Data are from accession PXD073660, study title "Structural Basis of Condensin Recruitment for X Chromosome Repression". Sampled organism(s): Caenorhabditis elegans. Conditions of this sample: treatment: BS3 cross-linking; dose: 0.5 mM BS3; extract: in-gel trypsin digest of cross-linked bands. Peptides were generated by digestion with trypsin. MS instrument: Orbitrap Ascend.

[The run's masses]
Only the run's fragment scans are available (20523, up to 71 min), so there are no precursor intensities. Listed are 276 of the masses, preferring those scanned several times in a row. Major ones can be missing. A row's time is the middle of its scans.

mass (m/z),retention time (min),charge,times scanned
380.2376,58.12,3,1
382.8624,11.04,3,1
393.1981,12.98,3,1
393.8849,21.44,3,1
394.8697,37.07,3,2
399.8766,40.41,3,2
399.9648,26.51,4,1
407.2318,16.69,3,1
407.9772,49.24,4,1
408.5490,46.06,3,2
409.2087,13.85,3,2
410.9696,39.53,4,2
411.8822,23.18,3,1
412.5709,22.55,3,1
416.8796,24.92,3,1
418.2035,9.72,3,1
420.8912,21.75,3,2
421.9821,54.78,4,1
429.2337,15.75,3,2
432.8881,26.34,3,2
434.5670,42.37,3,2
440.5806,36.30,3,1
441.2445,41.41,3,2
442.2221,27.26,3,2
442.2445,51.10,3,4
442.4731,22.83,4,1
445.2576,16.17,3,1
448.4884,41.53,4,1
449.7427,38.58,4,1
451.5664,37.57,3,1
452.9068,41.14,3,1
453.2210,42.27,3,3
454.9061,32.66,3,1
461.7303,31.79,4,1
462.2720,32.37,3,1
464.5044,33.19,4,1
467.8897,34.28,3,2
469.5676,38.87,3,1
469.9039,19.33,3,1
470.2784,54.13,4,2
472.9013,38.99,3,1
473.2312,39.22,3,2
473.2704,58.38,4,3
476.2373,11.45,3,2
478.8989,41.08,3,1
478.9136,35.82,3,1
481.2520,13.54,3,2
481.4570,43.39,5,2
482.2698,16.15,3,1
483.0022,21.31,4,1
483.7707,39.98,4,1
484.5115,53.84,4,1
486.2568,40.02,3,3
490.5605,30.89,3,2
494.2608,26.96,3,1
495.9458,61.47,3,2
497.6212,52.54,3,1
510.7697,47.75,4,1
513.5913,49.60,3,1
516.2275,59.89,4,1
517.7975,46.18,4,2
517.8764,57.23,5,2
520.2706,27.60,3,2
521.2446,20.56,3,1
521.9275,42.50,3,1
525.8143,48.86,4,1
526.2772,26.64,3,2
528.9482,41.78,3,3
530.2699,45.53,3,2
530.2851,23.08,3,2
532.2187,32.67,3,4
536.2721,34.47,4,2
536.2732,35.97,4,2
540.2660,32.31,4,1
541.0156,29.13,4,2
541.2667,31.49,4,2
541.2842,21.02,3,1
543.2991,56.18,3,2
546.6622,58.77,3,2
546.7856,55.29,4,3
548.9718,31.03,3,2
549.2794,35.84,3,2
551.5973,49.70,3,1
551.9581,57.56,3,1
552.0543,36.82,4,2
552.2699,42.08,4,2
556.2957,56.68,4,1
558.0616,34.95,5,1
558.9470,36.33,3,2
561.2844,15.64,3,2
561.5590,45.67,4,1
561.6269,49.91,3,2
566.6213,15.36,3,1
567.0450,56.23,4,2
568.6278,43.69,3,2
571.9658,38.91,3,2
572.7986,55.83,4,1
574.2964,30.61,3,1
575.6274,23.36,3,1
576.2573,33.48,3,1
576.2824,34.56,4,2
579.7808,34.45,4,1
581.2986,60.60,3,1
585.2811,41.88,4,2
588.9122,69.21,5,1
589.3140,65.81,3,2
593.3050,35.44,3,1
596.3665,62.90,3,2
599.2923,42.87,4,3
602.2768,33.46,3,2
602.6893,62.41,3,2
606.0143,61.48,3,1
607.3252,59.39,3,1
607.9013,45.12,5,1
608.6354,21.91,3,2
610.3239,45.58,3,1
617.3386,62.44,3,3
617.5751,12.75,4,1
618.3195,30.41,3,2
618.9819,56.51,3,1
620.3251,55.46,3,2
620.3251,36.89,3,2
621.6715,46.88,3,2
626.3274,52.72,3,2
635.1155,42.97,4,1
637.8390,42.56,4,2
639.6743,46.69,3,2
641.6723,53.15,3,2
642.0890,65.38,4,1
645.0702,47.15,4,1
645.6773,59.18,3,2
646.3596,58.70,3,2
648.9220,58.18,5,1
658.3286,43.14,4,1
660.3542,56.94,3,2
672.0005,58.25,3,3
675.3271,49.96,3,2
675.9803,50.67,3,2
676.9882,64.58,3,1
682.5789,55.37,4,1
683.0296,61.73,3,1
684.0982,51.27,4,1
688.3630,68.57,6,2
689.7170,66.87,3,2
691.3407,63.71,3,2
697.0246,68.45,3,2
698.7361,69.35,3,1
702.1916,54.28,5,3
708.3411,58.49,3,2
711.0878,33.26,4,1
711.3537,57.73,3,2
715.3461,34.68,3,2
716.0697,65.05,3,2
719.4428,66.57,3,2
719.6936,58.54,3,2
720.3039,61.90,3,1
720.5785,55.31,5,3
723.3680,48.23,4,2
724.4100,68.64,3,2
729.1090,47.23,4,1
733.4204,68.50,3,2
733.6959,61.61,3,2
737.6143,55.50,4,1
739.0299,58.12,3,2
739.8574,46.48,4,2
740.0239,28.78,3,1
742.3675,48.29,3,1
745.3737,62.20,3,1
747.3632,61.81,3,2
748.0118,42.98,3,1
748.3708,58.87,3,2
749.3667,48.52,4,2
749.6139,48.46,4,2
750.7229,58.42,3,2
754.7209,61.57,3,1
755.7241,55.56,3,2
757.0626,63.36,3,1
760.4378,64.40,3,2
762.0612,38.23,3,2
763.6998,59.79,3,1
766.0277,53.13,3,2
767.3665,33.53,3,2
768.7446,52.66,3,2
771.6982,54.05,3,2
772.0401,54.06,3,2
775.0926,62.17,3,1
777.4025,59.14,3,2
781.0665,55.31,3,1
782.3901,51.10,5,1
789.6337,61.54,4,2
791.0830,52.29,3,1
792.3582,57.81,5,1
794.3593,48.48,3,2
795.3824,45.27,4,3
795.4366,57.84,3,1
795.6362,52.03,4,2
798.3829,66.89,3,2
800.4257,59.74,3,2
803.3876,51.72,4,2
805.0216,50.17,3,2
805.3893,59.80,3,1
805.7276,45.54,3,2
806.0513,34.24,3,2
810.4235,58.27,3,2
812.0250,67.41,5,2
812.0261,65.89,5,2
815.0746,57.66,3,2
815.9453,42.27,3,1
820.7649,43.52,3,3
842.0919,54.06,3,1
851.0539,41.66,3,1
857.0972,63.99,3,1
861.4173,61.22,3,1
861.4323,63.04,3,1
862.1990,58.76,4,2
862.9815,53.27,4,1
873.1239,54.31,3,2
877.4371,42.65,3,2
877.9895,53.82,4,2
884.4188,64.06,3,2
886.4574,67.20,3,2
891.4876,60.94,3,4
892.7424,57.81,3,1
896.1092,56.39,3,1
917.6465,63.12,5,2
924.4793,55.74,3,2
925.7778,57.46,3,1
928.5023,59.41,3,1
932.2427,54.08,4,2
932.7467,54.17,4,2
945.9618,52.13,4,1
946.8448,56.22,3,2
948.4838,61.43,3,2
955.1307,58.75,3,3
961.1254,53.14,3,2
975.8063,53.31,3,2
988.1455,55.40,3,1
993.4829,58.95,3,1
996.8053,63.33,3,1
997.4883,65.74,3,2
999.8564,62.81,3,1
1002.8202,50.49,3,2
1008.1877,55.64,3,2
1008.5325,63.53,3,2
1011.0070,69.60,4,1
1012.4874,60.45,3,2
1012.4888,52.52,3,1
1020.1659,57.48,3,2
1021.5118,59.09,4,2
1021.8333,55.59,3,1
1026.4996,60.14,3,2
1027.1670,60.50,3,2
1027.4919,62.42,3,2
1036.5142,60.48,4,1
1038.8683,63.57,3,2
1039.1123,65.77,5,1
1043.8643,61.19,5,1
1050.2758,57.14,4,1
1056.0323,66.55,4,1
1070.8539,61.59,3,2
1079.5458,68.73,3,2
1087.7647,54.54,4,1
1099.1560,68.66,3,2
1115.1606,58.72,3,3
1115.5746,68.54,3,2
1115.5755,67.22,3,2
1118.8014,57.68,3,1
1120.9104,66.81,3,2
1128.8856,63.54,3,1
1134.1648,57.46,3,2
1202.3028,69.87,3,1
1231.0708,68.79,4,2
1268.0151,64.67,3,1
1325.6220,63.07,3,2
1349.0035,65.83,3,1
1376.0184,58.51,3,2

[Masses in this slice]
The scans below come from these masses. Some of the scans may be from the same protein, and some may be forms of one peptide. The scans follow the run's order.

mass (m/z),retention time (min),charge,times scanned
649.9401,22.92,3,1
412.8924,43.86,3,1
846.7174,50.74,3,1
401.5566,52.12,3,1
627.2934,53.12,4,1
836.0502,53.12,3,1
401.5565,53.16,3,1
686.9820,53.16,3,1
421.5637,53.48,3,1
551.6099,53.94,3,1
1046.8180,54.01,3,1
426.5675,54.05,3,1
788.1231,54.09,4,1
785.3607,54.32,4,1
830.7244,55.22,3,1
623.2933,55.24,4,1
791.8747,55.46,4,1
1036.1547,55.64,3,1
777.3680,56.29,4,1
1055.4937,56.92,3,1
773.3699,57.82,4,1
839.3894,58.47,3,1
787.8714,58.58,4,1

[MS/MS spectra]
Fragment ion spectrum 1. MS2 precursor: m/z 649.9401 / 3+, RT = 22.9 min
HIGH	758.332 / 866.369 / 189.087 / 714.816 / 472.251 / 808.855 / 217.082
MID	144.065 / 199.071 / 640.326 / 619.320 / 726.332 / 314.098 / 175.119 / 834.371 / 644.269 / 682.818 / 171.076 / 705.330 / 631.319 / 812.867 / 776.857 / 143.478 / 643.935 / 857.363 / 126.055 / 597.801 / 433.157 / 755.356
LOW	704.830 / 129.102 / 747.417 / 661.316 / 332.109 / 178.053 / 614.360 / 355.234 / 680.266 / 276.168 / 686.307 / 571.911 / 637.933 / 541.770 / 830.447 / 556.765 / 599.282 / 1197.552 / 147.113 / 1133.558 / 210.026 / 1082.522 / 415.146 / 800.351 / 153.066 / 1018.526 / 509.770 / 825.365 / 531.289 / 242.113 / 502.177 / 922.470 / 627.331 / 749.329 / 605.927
Assigned peaks: nothing assigned
Sequence: unassigned

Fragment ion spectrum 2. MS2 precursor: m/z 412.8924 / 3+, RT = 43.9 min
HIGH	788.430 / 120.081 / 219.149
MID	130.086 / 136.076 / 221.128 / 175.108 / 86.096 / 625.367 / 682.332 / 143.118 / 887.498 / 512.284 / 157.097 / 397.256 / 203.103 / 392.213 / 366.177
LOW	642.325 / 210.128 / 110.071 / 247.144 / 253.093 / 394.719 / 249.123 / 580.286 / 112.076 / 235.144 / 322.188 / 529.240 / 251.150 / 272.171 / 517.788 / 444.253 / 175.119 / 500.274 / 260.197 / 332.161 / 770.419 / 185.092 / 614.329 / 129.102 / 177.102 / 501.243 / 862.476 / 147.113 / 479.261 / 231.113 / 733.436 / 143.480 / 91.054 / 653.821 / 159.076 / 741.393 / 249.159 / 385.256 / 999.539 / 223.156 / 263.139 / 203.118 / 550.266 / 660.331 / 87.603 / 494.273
Assigned peaks: nothing assigned
Sequence: unknown

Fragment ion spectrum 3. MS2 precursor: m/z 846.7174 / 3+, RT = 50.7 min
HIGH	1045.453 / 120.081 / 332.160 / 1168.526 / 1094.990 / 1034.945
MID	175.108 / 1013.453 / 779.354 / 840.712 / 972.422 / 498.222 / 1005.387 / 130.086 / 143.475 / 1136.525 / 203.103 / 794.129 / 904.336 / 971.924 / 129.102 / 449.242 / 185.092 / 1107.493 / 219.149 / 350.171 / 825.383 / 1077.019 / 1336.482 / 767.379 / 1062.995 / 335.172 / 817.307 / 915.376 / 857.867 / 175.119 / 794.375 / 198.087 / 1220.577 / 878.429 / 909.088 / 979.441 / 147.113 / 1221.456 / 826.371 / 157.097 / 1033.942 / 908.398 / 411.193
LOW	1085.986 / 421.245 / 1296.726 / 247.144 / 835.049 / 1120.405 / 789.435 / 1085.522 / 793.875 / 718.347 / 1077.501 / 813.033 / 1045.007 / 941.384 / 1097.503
Assigned peaks: y1+ = 147.113, y3+ = 411.193, y4+ = 498.222, y7+ = 817.307, y8+ = 904.336, y9+ = 1005.387, y10+ = 1120.405, y11+ = 1221.456, y12+ = 1336.482, y15++ = 857.867, y16++ = 915.376, y17++ = 971.924, y18++ = 1045.453, y19++ = 1094.990, y20++ = 1168.526, y20+++ = 779.354, y21+++ = 813.033, b2+ = 203.103, b3+ = 350.171, b4+ = 449.242, b13++ = 767.379, y1-H2O+ = 129.102, y1-NH3+ = 130.086, y9-CH4SO+ = 941.384, y18-CH4SO++ = 1013.453, y19-CH4SO++ = 1062.995, y19-H2O++ = 1085.986, y20-CH4SO++ = 1136.525, b2-H2O+ = 185.092, b3-H2O+ = 332.160, a2+ = 175.108, a4+ = 421.245, precursor-CH4SO+++ = 825.383, precursor-H2O+++ = 840.712, int. FV-CO = 219.149, int. FV = 247.144, F immonium = 120.081, y17++ M+1 = 972.422
Sequence: TTFVFLDHLKDTDTSGM[Oxidation]DSTM[Dioxidation]K
P(correct): 85%
Close rivals: something else [15%]

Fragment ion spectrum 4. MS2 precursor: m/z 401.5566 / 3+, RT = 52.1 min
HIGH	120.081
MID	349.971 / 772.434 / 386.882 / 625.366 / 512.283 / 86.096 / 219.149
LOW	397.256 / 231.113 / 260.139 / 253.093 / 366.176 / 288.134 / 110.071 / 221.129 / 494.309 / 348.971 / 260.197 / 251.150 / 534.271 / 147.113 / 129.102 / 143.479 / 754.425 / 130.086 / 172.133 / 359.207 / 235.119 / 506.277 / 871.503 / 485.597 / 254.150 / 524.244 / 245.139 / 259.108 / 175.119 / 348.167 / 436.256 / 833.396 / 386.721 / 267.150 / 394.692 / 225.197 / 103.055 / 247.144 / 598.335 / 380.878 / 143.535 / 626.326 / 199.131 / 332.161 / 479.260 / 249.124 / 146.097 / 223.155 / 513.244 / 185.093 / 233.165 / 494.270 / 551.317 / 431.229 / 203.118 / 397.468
Assigned peaks: y1+ = 147.113, y2+ = 260.197, y3+ = 397.256, y3++ = 199.131, y4+ = 512.283, y5+ = 625.366, y6+ = 772.434, y6++ = 386.721, y7+ = 871.503, y7++ = 436.256, b2+ = 185.093, b3+ = 332.161, b4+ = 431.229, y1-H2O+ = 129.102, y1-NH3+ = 130.086, y4-H2O+ = 494.270, y6-H2O+ = 754.425, int. T[Dehydrated]F-CO = 203.118, int. FV-CO = 219.149, int. HL-CO = 223.155, int. T[Dehydrated]F = 231.113, int. FV = 247.144, int. HL = 251.150, int. DH = 253.093, int. LDH = 366.176, int. LDHL = 479.260, int. FLDH = 513.244, L/I immonium = 86.096, H immonium = 110.071, F immonium = 120.081
Sequence: TT[Dehydrated]FVFLDHLK
P(correct): 55%
Close rivals: T[Dehydrated]TFVFLDHLK [30%]
Positional isomers that this scan does not fully resolve.

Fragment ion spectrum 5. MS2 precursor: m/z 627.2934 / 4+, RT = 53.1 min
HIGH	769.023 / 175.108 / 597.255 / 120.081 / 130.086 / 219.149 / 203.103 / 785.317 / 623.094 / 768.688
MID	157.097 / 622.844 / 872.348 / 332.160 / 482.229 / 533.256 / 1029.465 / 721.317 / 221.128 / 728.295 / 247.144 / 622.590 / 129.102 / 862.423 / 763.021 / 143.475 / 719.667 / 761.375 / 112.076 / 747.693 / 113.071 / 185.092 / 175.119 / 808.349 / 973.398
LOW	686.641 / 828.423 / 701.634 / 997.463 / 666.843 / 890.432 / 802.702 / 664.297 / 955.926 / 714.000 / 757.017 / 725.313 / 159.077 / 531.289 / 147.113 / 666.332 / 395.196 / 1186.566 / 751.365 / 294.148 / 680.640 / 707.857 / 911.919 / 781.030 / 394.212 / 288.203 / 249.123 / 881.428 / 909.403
Against scan 3, this peptide measures about 31.99 Da lighter. The peaks in common include scan 3's b2+ and y1+. Moved by the same mass, divided by the ion's charge: that scan's y7+ to 785.317, y8+ to 872.348, y9+ to 973.398, y17++ to 955.926, y18++ to 1029.465.
Assigned peaks: y1+ = 147.113, y2+ = 294.148, y3+ = 395.196, y4+ = 482.229, y5+ = 597.255, y6+ = 728.295, y7+ = 785.317, y8+ = 872.348, y9+ = 973.398, y17++ = 955.926, y18++ = 1029.465, y18+++ = 686.641, y19+++ = 719.667, y20+++ = 768.688, b2+ = 203.103, y1-H2O+ = 129.102, y1-NH3+ = 130.086, y5-CH4SO+ = 533.256, y6-CH4SO+ = 664.297, y7-CH4SO+ = 721.317, y8-CH4SO+ = 808.349, y9-CH4SO+ = 909.403, y18-CH4SO++ = 997.463, b2-H2O+ = 185.092, b3-H2O+ = 332.160, b16-NH3++ = 881.428, a2+ = 175.108, int. FV-CO = 219.149, int. TF-CO = 221.128, int. FV = 247.144, int. TF = 249.123, int. FVF = 394.212, F immonium = 120.081, y20+++ M+1 = 769.023
Sequence: TTFVFLDHLKDTDTSGMDSTM[Oxidation]K
P(correct): 99%

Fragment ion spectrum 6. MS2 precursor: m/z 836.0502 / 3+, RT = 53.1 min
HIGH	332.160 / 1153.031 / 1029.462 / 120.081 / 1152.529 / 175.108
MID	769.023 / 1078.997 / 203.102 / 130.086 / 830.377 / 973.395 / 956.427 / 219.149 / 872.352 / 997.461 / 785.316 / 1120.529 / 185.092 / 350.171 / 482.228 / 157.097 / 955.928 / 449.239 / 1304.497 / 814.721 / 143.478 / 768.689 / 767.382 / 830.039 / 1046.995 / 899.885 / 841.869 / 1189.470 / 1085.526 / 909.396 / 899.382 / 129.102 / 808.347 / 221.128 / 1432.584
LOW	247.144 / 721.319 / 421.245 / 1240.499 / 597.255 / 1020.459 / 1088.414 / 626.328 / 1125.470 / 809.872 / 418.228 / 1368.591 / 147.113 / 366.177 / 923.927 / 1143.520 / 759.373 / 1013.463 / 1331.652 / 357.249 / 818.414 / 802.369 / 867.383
The same neutral mass as scan 5, at another charge and at about the same time. Shared peaks include scan 5's y4+, y5+, y7+, y8+, y9+, y17++, y18++ and y20+++.
Assigned peaks: y1+ = 147.113, y4+ = 482.228, y5+ = 597.255, y7+ = 785.316, y8+ = 872.352, y9+ = 973.395, y10+ = 1088.414, y11+ = 1189.470, y12+ = 1304.497, y13+ = 1432.584, y15++ = 841.869, y16++ = 899.382, y17++ = 955.928, y18++ = 1029.462, y19++ = 1078.997, y20++ = 1152.529, y20+++ = 768.689, y21+++ = 802.369, b2+ = 203.102, b3+ = 350.171, b4+ = 449.239, b13++ = 767.382, y1-H2O+ = 129.102, y1-NH3+ = 130.086, y4-CH4SO+ = 418.228, y7-CH4SO+ = 721.319, y8-CH4SO+ = 808.347, y9-CH4SO+ = 909.396, y11-CH4SO+ = 1125.470, y12-CH4SO+ = 1240.499, y13-CH4SO+ = 1368.591, y15-CH4SO++ = 809.872, y16-CH4SO++ = 867.383, y17-CH4SO++ = 923.927, y18-CH4SO++ = 997.461, y18-H2O++ = 1020.459, y19-CH4SO++ = 1046.995, y20-CH4SO++ = 1120.529, y20-H2O++ = 1143.520, b2-H2O+ = 185.092, b3-H2O+ = 332.160, a2+ = 175.108, a4+ = 421.245, precursor-CH4SO+++ = 814.721, precursor-NH3+++ = 830.377, int. FV-CO = 219.149, int. FV = 247.144, int. LDH = 366.177, F immonium = 120.081, y20+++ M+1 = 769.023, y16++ M+1 = 899.885, y17++ M+1 = 956.427, y20++ M+1 = 1153.031
Sequence: TTFVFLDHLKDTDTSGMDSTM[Oxidation]K
P(correct): 99%

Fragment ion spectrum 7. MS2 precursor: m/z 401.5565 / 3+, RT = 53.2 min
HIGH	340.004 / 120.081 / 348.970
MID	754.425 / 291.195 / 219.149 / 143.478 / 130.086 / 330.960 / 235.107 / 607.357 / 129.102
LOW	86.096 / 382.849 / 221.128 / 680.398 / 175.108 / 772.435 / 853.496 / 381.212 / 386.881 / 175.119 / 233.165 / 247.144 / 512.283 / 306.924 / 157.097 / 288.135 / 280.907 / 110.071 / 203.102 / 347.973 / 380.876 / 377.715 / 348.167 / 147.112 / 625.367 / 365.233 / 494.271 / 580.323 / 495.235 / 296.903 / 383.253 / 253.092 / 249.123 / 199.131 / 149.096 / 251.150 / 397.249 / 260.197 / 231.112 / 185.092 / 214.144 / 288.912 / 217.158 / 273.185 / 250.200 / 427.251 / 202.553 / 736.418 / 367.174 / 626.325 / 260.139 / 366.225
Assigned peaks: nothing assigned
Sequence: not identified

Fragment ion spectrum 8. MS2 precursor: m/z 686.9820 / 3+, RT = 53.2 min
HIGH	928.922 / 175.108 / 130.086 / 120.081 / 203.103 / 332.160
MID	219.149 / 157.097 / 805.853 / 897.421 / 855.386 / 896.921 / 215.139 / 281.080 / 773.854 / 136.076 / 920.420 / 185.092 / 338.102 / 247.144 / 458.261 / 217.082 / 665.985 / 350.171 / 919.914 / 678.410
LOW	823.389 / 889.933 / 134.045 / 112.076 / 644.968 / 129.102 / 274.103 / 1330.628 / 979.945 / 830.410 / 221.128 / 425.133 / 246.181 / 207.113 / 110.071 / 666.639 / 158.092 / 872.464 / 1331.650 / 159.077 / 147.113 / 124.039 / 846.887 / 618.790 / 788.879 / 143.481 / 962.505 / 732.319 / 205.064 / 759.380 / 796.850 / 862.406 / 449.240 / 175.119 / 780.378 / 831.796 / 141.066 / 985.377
Relative to scan 6, the neutral mass is about 447.20 Da lighter. Recurring here: scan 6's b2+, b3+ and b4+. Shifted by that mass, divided by the ion's charge: scan 6's y7+ to 338.102 (y3+ here), y13+ to 985.377 (y9+ here), y17++ to 732.319 (y13++ here), y18++ to 805.853 (y14++ here), y19++ to 855.386 (y15++ here).
Assigned peaks: y1+ = 134.045, y2+ = 281.080, y3+ = 338.102, y4+ = 425.133, y9+ = 985.377, y13++ = 732.319, y14++ = 805.853, y15++ = 855.386, y16++ = 928.922, b2+ = 203.103, b3+ = 350.171, b4+ = 449.240, b16++ = 889.933, y2-CH4SO+ = 217.082, y3-CH4SO+ = 274.103, y14-CH4SO++ = 773.854, y14-H2O++ = 796.850, y15-CH4SO++ = 823.389, y16-CH4SO++ = 896.921, y16-H2O++ = 919.914, b2-H2O+ = 185.092, b3-H2O+ = 332.160, a2+ = 175.108, int. GM[Oxidation] = 205.064, int. FV-CO = 219.149, int. FV = 247.144, int. LKDT = 458.261, H immonium = 110.071, F immonium = 120.081, y16-CH4SO++ M+1 = 897.421, y16-H2O++ M+1 = 920.420
Sequence: TTFVFLDHLKDTDTSGM[Oxidation]D
P(correct): 99%

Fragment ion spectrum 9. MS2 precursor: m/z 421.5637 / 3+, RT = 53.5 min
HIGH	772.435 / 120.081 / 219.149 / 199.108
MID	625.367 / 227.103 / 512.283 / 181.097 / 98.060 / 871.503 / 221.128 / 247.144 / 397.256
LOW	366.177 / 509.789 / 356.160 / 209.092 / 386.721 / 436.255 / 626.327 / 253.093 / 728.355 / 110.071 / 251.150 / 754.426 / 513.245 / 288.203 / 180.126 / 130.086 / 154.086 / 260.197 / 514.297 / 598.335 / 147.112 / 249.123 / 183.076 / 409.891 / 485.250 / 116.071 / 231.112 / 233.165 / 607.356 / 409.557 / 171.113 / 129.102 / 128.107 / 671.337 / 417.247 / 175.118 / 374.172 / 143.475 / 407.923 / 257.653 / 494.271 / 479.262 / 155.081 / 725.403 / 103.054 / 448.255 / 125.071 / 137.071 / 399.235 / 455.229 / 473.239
Assigned peaks: y1+ = 147.112, y2+ = 260.197, y3+ = 397.256, y4+ = 512.283, y5+ = 625.367, y6+ = 772.435, y6++ = 386.721, y7+ = 871.503, y7++ = 436.255, y8++ = 509.789, y1-H2O+ = 129.102, y1-NH3+ = 130.086, y4-H2O+ = 494.271, y5-H2O+ = 607.356, y6-H2O+ = 754.426, b2-H2O+ = 227.103, b3-H2O+ = 374.172, b4-H2O+ = 473.239, a1+ = 116.071, int. FV-CO = 219.149, int. TF-CO = 221.128, int. TF-H2O = 231.112, int. FV = 247.144, int. TF = 249.123, int. HL = 251.150, int. DH = 253.093, int. LDH = 366.177, int. LDHL = 479.262, int. FLDH = 513.245, H immonium = 110.071, F immonium = 120.081
Sequence: [Acetyl]-TTFVFLDHLK
P(correct): 90%

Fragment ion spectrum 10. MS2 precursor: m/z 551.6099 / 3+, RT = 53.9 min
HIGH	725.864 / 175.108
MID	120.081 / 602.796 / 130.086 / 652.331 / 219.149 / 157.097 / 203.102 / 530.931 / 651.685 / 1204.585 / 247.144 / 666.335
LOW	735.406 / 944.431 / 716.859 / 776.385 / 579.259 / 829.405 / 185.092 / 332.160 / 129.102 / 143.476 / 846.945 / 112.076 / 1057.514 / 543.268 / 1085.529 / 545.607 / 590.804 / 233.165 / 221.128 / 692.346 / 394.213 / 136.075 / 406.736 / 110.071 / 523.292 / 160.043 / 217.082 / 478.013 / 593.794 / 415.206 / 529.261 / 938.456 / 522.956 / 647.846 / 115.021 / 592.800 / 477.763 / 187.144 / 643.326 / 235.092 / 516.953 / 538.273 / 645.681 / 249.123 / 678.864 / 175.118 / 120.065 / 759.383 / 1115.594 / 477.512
Compared with scan 8, this peptide measures about 406.12 Da lighter. The peaks in common include scan 8's b2+. Shifted by that mass, divided by the ion's charge: scan 8's y9+ to 579.259 (y5+ here), y13++ to 529.261 (y9++ here), y14++ to 602.796 (y10++ here), y15++ to 652.331 (y11++ here), y16++ to 725.864 (y12++ here).
Assigned peaks: y1+ = 120.065, y2+ = 235.092, y5+ = 579.259, y6+ = 692.346, y7+ = 829.405, y7++ = 415.206, y8+ = 944.431, y9+ = 1057.514, y9++ = 529.261, y10+ = 1204.585, y10++ = 602.796, y11++ = 652.331, y12++ = 725.864, y13++ = 776.385, b2+ = 203.102, y2-H2O+ = 217.082, y10-H2O++ = 593.794, y11-H2O++ = 643.326, y12-H2O++ = 716.859, b2-H2O+ = 185.092, b3-H2O+ = 332.160, a2+ = 175.108, precursor-H2O+++ = 545.607, int. FV-CO = 219.149, int. TF-CO = 221.128, int. FV = 247.144, int. TF = 249.123, int. FVF = 394.213, H immonium = 110.071, F immonium = 120.081
Sequence: TTFVFLDHLKDTDT
P(correct): 99%

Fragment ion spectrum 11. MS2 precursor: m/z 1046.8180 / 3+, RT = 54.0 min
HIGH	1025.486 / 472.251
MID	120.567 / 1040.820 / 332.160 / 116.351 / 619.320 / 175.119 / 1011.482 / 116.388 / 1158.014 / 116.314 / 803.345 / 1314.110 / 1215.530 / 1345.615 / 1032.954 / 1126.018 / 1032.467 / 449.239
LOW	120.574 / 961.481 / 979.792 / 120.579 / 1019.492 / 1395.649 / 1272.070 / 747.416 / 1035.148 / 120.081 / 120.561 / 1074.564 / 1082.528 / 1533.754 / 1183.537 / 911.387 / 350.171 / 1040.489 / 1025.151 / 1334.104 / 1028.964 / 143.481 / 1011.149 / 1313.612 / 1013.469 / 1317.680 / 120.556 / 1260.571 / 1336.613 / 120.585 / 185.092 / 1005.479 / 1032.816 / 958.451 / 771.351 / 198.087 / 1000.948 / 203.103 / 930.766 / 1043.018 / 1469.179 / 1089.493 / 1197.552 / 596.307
Relative to scan 3, this peptide measures about 600.30 Da heavier. Recurring here: scan 3's b2+, b3+ and b4+. Shifted by that mass, divided by the ion's charge: that scan's y1+ to 747.416 (y6+ here), y15++ to 1158.014 (y20++ here), y16++ to 1215.530 (y21++ here), y17++ to 1272.070 (y22++ here), y18++ to 1345.615 (y23++ here).
Assigned peaks: y1+ = 175.119, y4+ = 472.251, y5+ = 619.320, y6+ = 747.416, y9+ = 1082.528, y10+ = 1197.552, y14++ = 803.345, y16++ = 911.387, y18++ = 1032.954, y19++ = 1089.493, y20++ = 1158.014, y21++ = 1215.530, y22++ = 1272.070, y23++ = 1345.615, b2+ = 203.103, b3+ = 350.171, b4+ = 449.239, b5+ = 596.307, b8+ = 961.481, b9+ = 1074.564, b11+ = 1317.680, b13+ = 1533.754, b18++ = 1028.964, b22++ = 1260.571, b23++ = 1334.104, y14-CH4SO++ = 771.351, y18-CH4SO++ = 1000.948, y20-CH4SO++ = 1126.018, y21-CH4SO++ = 1183.537, y23-CH4SO++ = 1313.612, y23-H2O++ = 1336.613, b2-H2O+ = 185.092, b3-H2O+ = 332.160, precursor-CH4SO+++ = 1025.486, precursor-H2O+++ = 1040.820, F immonium = 120.081, y23-CH4SO++ M+1 = 1314.110
Sequence: TTFVFLDHLKDTDTSGM[Dioxidation]DSTM[Oxidation]KFPAER
P(correct): 85%
Close rivals: something else [15%]

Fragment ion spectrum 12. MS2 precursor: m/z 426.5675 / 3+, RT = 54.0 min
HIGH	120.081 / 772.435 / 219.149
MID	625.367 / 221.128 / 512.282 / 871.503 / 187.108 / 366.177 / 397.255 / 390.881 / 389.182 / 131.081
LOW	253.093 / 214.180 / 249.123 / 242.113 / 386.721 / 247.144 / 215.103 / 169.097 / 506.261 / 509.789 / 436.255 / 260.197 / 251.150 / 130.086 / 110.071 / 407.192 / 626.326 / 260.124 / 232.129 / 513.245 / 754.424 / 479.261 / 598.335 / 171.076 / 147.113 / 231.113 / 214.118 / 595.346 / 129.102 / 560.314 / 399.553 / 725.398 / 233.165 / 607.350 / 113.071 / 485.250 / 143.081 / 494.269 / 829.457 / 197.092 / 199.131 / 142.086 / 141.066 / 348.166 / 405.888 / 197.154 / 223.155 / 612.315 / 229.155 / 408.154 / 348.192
Relative to scan 9, the neutral mass is about 15.01 Da heavier. Recurring here: scan 9's y3+, y4+, y5+, y6+, y6++, y7+, y7++ and y8++.
Assigned peaks: y1+ = 147.113, y2+ = 260.197, y3+ = 397.255, y3++ = 199.131, y4+ = 512.282, y5+ = 625.367, y6+ = 772.435, y6++ = 386.721, y7+ = 871.503, y7++ = 436.255, y8++ = 509.789, y9++ = 560.314, b2+ = 260.124, b3+ = 407.192, b4+ = 506.261, y1-H2O+ = 129.102, y1-NH3+ = 130.086, y4-H2O+ = 494.269, y5-H2O+ = 607.350, y6-H2O+ = 754.424, b2-H2O+ = 242.113, b3-H2O+ = 389.182, a1+ = 131.081, a2+ = 232.129, int. FV-CO = 219.149, int. TF-CO = 221.128, int. HL-CO = 223.155, int. TF-H2O = 231.113, int. FV = 247.144, int. TF = 249.123, int. HL = 251.150, int. DH = 253.093, int. TFV = 348.192, int. LDH = 366.177, int. LDHL = 479.261, int. FLDH = 513.245, H immonium = 110.071, F immonium = 120.081
Sequence: [Carbamidomethyl]-TTFVFLDHLK
P(correct): 90%

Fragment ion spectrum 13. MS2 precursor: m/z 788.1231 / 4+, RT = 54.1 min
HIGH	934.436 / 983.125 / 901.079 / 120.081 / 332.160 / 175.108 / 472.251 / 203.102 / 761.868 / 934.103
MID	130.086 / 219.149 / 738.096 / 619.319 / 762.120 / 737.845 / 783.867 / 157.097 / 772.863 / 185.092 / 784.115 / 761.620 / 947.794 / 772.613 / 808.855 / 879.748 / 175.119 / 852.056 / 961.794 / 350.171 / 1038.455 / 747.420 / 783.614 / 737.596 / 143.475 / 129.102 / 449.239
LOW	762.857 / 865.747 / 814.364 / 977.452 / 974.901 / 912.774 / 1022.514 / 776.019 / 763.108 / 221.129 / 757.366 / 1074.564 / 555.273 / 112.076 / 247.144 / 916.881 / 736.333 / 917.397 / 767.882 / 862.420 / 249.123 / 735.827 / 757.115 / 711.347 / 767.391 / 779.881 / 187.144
Assigned peaks: nothing assigned
Sequence: no peptide assigned

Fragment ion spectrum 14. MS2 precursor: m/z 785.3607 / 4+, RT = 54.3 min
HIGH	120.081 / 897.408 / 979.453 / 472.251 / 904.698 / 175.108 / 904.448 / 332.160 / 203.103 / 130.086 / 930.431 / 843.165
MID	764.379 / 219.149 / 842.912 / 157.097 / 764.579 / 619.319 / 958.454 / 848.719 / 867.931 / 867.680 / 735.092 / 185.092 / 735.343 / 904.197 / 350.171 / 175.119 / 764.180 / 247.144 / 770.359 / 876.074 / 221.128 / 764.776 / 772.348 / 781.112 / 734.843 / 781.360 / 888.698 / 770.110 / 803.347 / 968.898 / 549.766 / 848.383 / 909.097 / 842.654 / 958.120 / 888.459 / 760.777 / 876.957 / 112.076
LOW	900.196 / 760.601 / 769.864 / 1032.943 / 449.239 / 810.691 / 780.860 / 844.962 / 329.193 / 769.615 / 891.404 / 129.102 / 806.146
Same neutral mass as scan 11, at another charge and at about the same time. A modification may sit on another residue here, which would move the fragments between the two sites. Recurring here: that scan's b2+, b3+, b4+, y1+, y4+, y5+, y14++ and y18++.
Assigned peaks: y1+ = 175.119, y4+ = 472.251, y5+ = 619.319, y9++ = 549.766, y14++ = 803.347, y17++ = 968.898, y18++ = 1032.943, y20+++ = 772.348, y21+++ = 810.691, y22+++ = 848.383, y23+++ = 897.408, y24+++ = 930.431, y25+++ = 979.453, y25++++ = 734.843, b2+ = 203.103, b3+ = 350.171, b4+ = 449.239, b2-H2O+ = 185.092, b3-H2O+ = 332.160, a2+ = 175.108, precursor-H2O++++ = 780.860, precursor-NH3++++ = 781.112, int. FV-CO = 219.149, int. FV = 247.144, F immonium = 120.081, y25++++ M+1 = 735.092, y25++++ M+2 = 735.343, precursor-NH3++++ M+1 = 781.360, y22+++ M+1 = 848.719
Sequence: TTFVFLDHLKDTDTSGM[Oxidation]DSTM[Dioxidation]KFPAER
P(correct): 85%
Close rivals: something else [15%]

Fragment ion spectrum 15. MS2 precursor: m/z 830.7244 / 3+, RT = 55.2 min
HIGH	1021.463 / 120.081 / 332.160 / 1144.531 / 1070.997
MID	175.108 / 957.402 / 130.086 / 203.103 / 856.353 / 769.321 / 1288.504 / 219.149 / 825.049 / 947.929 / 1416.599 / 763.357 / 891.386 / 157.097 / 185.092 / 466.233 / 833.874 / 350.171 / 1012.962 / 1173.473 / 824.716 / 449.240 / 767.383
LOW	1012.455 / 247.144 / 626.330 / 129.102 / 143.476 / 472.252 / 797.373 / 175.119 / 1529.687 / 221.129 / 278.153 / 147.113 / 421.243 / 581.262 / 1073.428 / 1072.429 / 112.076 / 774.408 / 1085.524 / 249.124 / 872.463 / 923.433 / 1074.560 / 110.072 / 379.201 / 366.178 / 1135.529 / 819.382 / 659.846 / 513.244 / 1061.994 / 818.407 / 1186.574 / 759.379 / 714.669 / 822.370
Relative to scan 6, the neutral mass is about 15.98 Da lighter. The peaks in common include that scan's b2+, b3+, b4+, b13++ and y1+. Shifted by that mass: scan 6's y7+ to 769.321, y9+ to 957.402, y10+ to 1072.429, y11+ to 1173.473, y12+ to 1288.504.
Assigned peaks: y1+ = 147.113, y2+ = 278.153, y3+ = 379.201, y4+ = 466.233, y5+ = 581.262, y7+ = 769.321, y8+ = 856.353, y9+ = 957.402, y10+ = 1072.429, y11+ = 1173.473, y12+ = 1288.504, y13+ = 1416.599, y14+ = 1529.687, y15++ = 833.874, y16++ = 891.386, y17++ = 947.929, y18++ = 1021.463, y19++ = 1070.997, y20++ = 1144.531, y20+++ = 763.357, b2+ = 203.103, b3+ = 350.171, b4+ = 449.240, b9+ = 1074.560, b13++ = 767.383, b18++ = 1012.962, y1-H2O+ = 129.102, y1-NH3+ = 130.086, y18-H2O++ = 1012.455, y19-H2O++ = 1061.994, y20-H2O++ = 1135.529, b2-H2O+ = 185.092, b3-H2O+ = 332.160, a2+ = 175.108, a4+ = 421.243, precursor-H2O+++ = 824.716, precursor-NH3+++ = 825.049, int. FV-CO = 219.149, int. TF-CO = 221.129, int. FV = 247.144, int. TF = 249.124, int. LDH = 366.178, int. FLDH = 513.244, H immonium = 110.072, F immonium = 120.081, y10+ M+1 = 1073.428
Sequence: TTFVFLDHLKDTDTSGMDSTMK
P(correct): 99%

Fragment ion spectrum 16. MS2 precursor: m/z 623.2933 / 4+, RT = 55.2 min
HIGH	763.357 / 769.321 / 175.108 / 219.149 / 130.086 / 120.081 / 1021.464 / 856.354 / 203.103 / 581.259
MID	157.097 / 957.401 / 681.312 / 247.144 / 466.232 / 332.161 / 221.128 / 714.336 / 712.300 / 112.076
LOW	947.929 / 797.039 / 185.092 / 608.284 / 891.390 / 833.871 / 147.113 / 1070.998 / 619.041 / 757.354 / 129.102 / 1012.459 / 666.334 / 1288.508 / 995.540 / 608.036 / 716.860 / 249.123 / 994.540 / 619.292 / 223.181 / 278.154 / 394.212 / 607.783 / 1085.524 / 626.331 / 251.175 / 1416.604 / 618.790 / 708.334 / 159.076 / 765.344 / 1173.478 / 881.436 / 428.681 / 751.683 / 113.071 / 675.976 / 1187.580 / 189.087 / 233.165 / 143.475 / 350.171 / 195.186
The same neutral mass as scan 15, at another charge and at about the same time. Shared peaks include that scan's y12+, y13+, y15++, y16++, y17++, y18++, y19++ and y20+++.
Assigned peaks: y1+ = 147.113, y2+ = 278.154, y4+ = 466.232, y5+ = 581.259, y6+ = 712.300, y7+ = 769.321, y8+ = 856.354, y8++ = 428.681, y9+ = 957.401, y11+ = 1173.478, y12+ = 1288.508, y13+ = 1416.604, y14++ = 765.344, y15++ = 833.871, y16++ = 891.390, y17++ = 947.929, y18++ = 1021.464, y18+++ = 681.312, y19++ = 1070.998, y19+++ = 714.336, y20+++ = 763.357, y21+++ = 797.039, b2+ = 203.103, b3+ = 350.171, y1-H2O+ = 129.102, y1-NH3+ = 130.086, y18-H2O++ = 1012.459, b2-H2O+ = 185.092, b3-H2O+ = 332.161, a2+ = 175.108, precursor-H2O++++ = 618.790, precursor-NH3++++ = 619.041, int. TS = 189.087, int. FV-CO = 219.149, int. TF-CO = 221.128, int. FV = 247.144, int. TF = 249.123, int. FVF = 394.212, F immonium = 120.081, precursor-NH3++++ M+1 = 619.292
Sequence: TTFVFLDHLKDTDTSGMDSTMK
P(correct): 99%

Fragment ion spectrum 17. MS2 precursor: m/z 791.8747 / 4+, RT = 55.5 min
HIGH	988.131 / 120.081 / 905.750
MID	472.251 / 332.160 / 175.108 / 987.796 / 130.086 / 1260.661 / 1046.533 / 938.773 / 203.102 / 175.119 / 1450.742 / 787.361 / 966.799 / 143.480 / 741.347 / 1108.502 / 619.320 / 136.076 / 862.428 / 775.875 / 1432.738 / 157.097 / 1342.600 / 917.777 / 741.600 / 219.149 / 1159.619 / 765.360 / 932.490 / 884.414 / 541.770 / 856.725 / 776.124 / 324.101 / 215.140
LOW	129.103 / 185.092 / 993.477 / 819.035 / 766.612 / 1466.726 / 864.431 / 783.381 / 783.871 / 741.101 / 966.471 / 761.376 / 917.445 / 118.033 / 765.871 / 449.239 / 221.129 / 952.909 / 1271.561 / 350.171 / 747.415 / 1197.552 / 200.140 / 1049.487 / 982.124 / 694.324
Assigned peaks: y1+ = 175.119, y4+ = 472.251, y5+ = 619.320, y6+ = 747.415, y9++ = 541.770, y10+ = 1197.552, y14++ = 787.361, y17++ = 952.909, y25+++ = 988.131, y25++++ = 741.347, y26++++ = 766.612, b2+ = 203.102, b3+ = 350.171, b4+ = 449.239, b10+ = 1260.661, b2-H2O+ = 185.092, b3-H2O+ = 332.160, a2+ = 175.108, precursor-CH4SO++++ = 775.875, F immonium = 120.081, y25++++ M+1 = 741.600, precursor-CH4SO++++ M+1 = 776.124
Sequence: TTFVFLDHLK[Carboxymethyl]DTDTSGMDSTM[Oxidation]KFPAER
P(correct): 35%
Close rivals: something else [65%]

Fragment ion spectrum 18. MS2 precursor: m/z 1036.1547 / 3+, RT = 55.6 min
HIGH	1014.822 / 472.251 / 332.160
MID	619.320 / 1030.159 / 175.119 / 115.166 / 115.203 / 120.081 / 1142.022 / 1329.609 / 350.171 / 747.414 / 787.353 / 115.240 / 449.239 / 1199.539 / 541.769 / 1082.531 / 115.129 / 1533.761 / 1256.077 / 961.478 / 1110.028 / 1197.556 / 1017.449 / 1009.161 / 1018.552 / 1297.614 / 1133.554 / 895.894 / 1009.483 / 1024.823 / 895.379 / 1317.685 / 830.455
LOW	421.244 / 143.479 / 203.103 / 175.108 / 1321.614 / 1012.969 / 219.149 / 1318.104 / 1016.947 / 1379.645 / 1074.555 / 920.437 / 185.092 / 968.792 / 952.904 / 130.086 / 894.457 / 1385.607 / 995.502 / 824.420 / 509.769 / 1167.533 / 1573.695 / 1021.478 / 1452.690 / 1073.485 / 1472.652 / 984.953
Against scan 14, the neutral mass is about 31.97 Da lighter. The peaks in common include that scan's b2+, b3+, b4+, y1+, y4+ and y5+. Moved by the same mass, divided by the ion's charge: scan 14's y14++ to 787.353, y17++ to 952.904, y18++ to 1016.947, y25+++ to 968.792.
Assigned peaks: y1+ = 175.119, y4+ = 472.251, y5+ = 619.320, y6+ = 747.414, y7+ = 894.457, y8+ = 995.502, y9+ = 1082.531, y9++ = 541.769, y10+ = 1197.556, y12+ = 1385.607, y13+ = 1472.652, y14+ = 1573.695, y14++ = 787.353, y17++ = 952.904, y18++ = 1016.947, y19++ = 1073.485, y20++ = 1142.022, y21++ = 1199.539, y22++ = 1256.077, y23++ = 1329.609, y25++ = 1452.690, y25+++ = 968.792, b2+ = 203.103, b3+ = 350.171, b4+ = 449.239, b7+ = 824.420, b8+ = 961.478, b9+ = 1074.555, b11+ = 1317.685, b13+ = 1533.761, b18++ = 1012.969, b23++ = 1318.104, y7-CH4SO+ = 830.455, y9-CH4SO++ = 509.769, y10-CH4SO+ = 1133.554, y12-CH4SO+ = 1321.614, y18-CH4SO++ = 984.953, y20-CH4SO++ = 1110.028, y21-CH4SO++ = 1167.533, y23-CH4SO++ = 1297.614, b2-H2O+ = 185.092, b3-H2O+ = 332.160, a2+ = 175.108, a4+ = 421.244, precursor-CH4SO+++ = 1014.822, precursor-H2O+++ = 1030.159, F immonium = 120.081, y18++ M+1 = 1017.449
Sequence: TTFVFLDHLKDTDTSGMDSTM[Oxidation]KFPAER
P(correct): 99%

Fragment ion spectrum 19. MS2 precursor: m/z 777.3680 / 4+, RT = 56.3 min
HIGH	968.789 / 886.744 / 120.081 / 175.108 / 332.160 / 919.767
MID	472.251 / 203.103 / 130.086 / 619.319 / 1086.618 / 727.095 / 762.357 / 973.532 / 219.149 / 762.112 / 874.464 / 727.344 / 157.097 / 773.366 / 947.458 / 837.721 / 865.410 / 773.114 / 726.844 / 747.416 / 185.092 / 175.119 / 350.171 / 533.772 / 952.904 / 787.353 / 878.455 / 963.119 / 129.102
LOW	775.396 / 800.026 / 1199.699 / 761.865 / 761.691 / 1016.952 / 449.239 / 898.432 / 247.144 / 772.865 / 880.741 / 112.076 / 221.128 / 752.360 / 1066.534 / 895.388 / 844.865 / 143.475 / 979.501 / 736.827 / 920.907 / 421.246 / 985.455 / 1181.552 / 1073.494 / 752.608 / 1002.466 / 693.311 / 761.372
The same neutral mass as scan 18, at another charge. A modification may sit on another residue here, which would move the fragments between the two sites. Recurring here: that scan's y4+, y5+, y6+, y14++, y17++, y18++, y19++ and y25+++.
Assigned peaks: y1+ = 175.119, y4+ = 472.251, y5+ = 619.319, y6+ = 747.416, y7+ = 878.455, y8+ = 979.501, y9+ = 1066.534, y9++ = 533.772, y10+ = 1181.552, y12++ = 693.311, y13++ = 736.827, y14++ = 787.353, y15++ = 844.865, y16++ = 895.388, y17++ = 952.904, y18++ = 1016.952, y19++ = 1073.494, y20+++ = 761.691, y21+++ = 800.026, y22+++ = 837.721, y23+++ = 886.744, y24+++ = 919.767, y25+++ = 968.789, y25++++ = 726.844, y26+++ = 1002.466, b2+ = 203.103, b3+ = 350.171, b4+ = 449.239, y17-CH4SO++ = 920.907, b2-H2O+ = 185.092, b3-H2O+ = 332.160, a2+ = 175.108, a4+ = 421.246, precursor-CH4SO++++ = 761.372, precursor-H2O++++ = 772.865, precursor-NH3++++ = 773.114, int. FV-CO = 219.149, int. FV = 247.144, F immonium = 120.081, y25++++ M+1 = 727.095, y25++++ M+2 = 727.344, precursor-NH3++++ M+1 = 773.366
Sequence: TTFVFLDHLKDTDTSGM[Oxidation]DSTMKFPAER
P(correct): 99%

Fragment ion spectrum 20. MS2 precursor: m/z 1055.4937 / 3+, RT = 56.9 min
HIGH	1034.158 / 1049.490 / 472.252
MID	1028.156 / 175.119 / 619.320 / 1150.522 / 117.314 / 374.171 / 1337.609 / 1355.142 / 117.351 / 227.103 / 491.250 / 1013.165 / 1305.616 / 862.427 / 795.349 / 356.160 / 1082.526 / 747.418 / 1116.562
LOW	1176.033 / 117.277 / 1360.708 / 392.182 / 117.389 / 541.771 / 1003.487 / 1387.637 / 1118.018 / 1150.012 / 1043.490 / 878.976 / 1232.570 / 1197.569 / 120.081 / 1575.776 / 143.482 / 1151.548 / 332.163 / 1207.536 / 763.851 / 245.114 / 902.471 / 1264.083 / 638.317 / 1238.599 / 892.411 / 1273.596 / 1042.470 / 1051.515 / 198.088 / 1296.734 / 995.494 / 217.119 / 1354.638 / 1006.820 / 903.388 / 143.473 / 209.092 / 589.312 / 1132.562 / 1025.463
Assigned peaks: nothing assigned
Sequence: none found

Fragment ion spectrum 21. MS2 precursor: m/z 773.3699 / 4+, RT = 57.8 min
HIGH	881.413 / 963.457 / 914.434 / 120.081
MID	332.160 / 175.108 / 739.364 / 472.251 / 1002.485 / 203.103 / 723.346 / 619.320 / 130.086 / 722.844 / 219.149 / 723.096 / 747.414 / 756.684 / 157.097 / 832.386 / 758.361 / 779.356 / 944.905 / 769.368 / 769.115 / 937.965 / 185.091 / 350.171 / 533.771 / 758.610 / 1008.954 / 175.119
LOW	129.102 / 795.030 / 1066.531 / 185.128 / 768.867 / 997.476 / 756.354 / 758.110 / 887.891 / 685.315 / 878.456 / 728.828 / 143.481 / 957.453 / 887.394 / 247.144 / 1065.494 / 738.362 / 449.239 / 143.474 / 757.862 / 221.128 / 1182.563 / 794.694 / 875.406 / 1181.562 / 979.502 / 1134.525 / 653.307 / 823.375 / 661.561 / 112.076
Against scan 18, this peptide measures about 15.99 Da lighter. Shared peaks include scan 18's b2+, b3+, b4+, y1+, y4+, y5+ and y6+. Shifted by that mass, divided by the ion's charge: that scan's y7+ to 878.456, y8+ to 979.502, y9+ to 1066.531, y9++ to 533.771, y10+ to 1181.562.
Assigned peaks: y1+ = 175.119, y4+ = 472.251, y5+ = 619.320, y6+ = 747.414, y7+ = 878.456, y8+ = 979.502, y9+ = 1066.531, y9++ = 533.771, y10+ = 1181.562, y12++ = 685.315, y13++ = 728.828, y14++ = 779.356, y16++ = 887.394, y17++ = 944.905, y18++ = 1008.954, y19++ = 1065.494, y20+++ = 756.354, y21+++ = 794.694, y22+++ = 832.386, y23+++ = 881.413, y24+++ = 914.434, y25+++ = 963.457, y25++++ = 722.844, b2+ = 203.103, b3+ = 350.171, b4+ = 449.239, b2-H2O+ = 185.091, b3-H2O+ = 332.160, a2+ = 175.108, precursor-H2O++++ = 768.867, precursor-NH3++++ = 769.115, int. FV-CO = 219.149, int. FV = 247.144, F immonium = 120.081, y25++++ M+1 = 723.096, y25++++ M+2 = 723.346, y20+++ M+1 = 756.684, precursor-NH3++++ M+1 = 769.368, y21+++ M+1 = 795.030, y16++ M+1 = 887.891, y10+ M+1 = 1182.563
Sequence: TTFVFLDHLKDTDTSGMDSTMKFPAER
P(correct): 99%

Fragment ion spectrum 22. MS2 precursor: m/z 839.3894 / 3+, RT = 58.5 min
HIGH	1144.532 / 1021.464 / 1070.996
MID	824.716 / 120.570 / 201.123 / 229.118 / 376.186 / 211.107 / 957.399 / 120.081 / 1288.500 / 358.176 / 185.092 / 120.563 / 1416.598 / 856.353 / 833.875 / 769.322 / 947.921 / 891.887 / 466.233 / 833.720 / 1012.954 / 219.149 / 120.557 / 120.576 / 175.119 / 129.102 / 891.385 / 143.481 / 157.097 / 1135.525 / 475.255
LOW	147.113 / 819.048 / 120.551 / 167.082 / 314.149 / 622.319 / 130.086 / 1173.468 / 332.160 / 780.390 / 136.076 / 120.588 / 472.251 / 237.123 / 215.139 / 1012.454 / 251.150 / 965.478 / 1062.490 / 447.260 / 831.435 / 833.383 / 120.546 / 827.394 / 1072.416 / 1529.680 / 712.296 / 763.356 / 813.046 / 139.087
Compared with scan 15, the neutral mass is about 25.99 Da heavier. Shared peaks include that scan's y14+, y15++, y16++, y17++, y18++, y19++, y20++ and y20+++. Shifted by that mass, divided by the ion's charge: that scan's b13++ to 780.390.
Assigned peaks: y1+ = 147.113, y4+ = 466.233, y6+ = 712.296, y7+ = 769.322, y8+ = 856.353, y9+ = 957.399, y11+ = 1173.468, y12+ = 1288.500, y13+ = 1416.598, y14+ = 1529.680, y15++ = 833.875, y16++ = 891.385, y17++ = 947.921, y18++ = 1021.464, y19++ = 1070.996, y20++ = 1144.532, y20+++ = 763.356, b2+ = 229.118, b3+ = 376.186, b4+ = 475.255, b5+ = 622.319, b13++ = 780.390, y1-H2O+ = 129.102, y1-NH3+ = 130.086, y18-H2O++ = 1012.454, y18-NH3++ = 1012.954, y19-NH3++ = 1062.490, y20-H2O++ = 1135.525, b2-H2O+ = 211.107, b3-H2O+ = 358.176, a2+ = 201.123, a4+ = 447.260, precursor-H2O+++ = 833.383, precursor-NH3+++ = 833.720, int. HL = 251.150, F immonium = 120.081, y16++ M+1 = 891.887
Sequence: [Delta:H(2)C(2)]-TTFVFLDHLKDTDTSGMDSTMK
P(correct): 80%
Close rivals: something else [20%]

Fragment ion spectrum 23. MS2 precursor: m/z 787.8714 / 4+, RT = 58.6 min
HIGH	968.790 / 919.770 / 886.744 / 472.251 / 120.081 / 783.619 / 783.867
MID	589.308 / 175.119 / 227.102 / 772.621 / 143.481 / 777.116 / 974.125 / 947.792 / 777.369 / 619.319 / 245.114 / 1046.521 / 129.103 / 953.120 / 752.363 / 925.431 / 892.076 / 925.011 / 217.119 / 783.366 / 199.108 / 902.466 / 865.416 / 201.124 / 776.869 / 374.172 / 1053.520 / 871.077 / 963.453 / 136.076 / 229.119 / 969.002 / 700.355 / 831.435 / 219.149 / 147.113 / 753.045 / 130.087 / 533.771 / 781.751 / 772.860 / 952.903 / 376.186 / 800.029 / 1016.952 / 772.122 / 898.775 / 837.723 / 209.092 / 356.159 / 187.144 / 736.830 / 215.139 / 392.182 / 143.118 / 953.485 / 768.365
Against scan 19, this peptide measures about 42.01 Da heavier. Shared peaks include scan 19's y13++, y17++, y18++, y21+++, y22+++, y23+++, y24+++ and y25+++. Moved by the same mass: that scan's b2+ to 245.114, b3+ to 392.182.
Assigned peaks: y1+ = 175.119, y4+ = 472.251, y5+ = 619.319, y9++ = 533.771, y13++ = 736.830, y17++ = 952.903, y18++ = 1016.952, y21+++ = 800.029, y22+++ = 837.723, y23+++ = 886.744, y24+++ = 919.770, y25+++ = 968.790, b2+ = 245.114, b3+ = 392.182, b24+++ = 925.431, b2-H2O+ = 227.102, b3-H2O+ = 374.172, a2+ = 217.119, precursor-H2O++++ = 783.366, precursor-NH3++++ = 783.619, int. LD-CO = 201.124, int. LD = 229.119, int. FLD = 376.186, F immonium = 120.081, precursor-NH3++++ M+1 = 783.867
Sequence: [Acetyl]-TTFVFLDHLKDTDTSGM[Oxidation]DSTMKFPAER
P(correct): 75%
Close rivals: [Acetyl]-TTFVFLDHLKDTDTSGMDSTM[Oxidation]KFPAER [5%]; something else [20%]
Positional isomers that this scan does not fully resolve.

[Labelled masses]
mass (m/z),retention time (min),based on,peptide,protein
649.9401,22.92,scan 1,unlabelled,-
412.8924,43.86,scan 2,unlabelled,-
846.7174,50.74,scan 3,TTFVFLDHLKDTDTSGM[Oxidation]DSTM[Dioxidation]K,dpy-27
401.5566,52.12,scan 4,TT[Dehydrated]FVFLDHLK (site uncertain),dpy-27
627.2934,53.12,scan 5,TTFVFLDHLKDTDTSGMDSTM[Oxidation]K,dpy-27
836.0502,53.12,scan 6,TTFVFLDHLKDTDTSGMDSTM[Oxidation]K,dpy-27
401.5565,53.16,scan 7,unlabelled,-
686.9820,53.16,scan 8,TTFVFLDHLKDTDTSGM[Oxidation]D,dpy-27
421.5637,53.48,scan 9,[Acetyl]-TTFVFLDHLK,dpy-27
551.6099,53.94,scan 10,TTFVFLDHLKDTDT,dpy-27
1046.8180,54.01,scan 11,TTFVFLDHLKDTDTSGM[Dioxidation]DSTM[Oxidation]KFPAER,dpy-27
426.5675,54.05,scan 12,[Carbamidomethyl]-TTFVFLDHLK,dpy-27
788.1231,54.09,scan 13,unlabelled,-
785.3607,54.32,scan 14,TTFVFLDHLKDTDTSGM[Oxidation]DSTM[Dioxidation]KFPAER,dpy-27
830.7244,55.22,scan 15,TTFVFLDHLKDTDTSGMDSTMK,dpy-27
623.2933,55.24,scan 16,TTFVFLDHLKDTDTSGMDSTMK,dpy-27
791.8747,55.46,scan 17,TTFVFLDHLK[Carboxymethyl]DTDTSGMDSTM[Oxidation]KFPAER (only a guess),"dpy-27, if the peptide is right"
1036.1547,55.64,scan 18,TTFVFLDHLKDTDTSGMDSTM[Oxidation]KFPAER,dpy-27
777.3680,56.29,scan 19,TTFVFLDHLKDTDTSGM[Oxidation]DSTMKFPAER,dpy-27
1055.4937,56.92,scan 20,unlabelled,-
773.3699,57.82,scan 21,TTFVFLDHLKDTDTSGMDSTMKFPAER,dpy-27
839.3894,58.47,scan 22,[Delta:H(2)C(2)]-TTFVFLDHLKDTDTSGMDSTMK (uncertain),"dpy-27, if the peptide is right"
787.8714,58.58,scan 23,[Acetyl]-TTFVFLDHLKDTDTSGM[Oxidation]DSTMKFPAER (uncertain),"dpy-27, if the peptide is right"

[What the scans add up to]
- Scans 3, 4, 5, 6, 8, 9, 10, 11, 12, 14, 15, 16, 18, 19 and 21: 5 peptides of Chromosome condensation protein dpy-27 (dpy-27, P48996). These scans cover residues 675-701 of its 1469 residues. Scans 17, 22 and 23 may belong here too.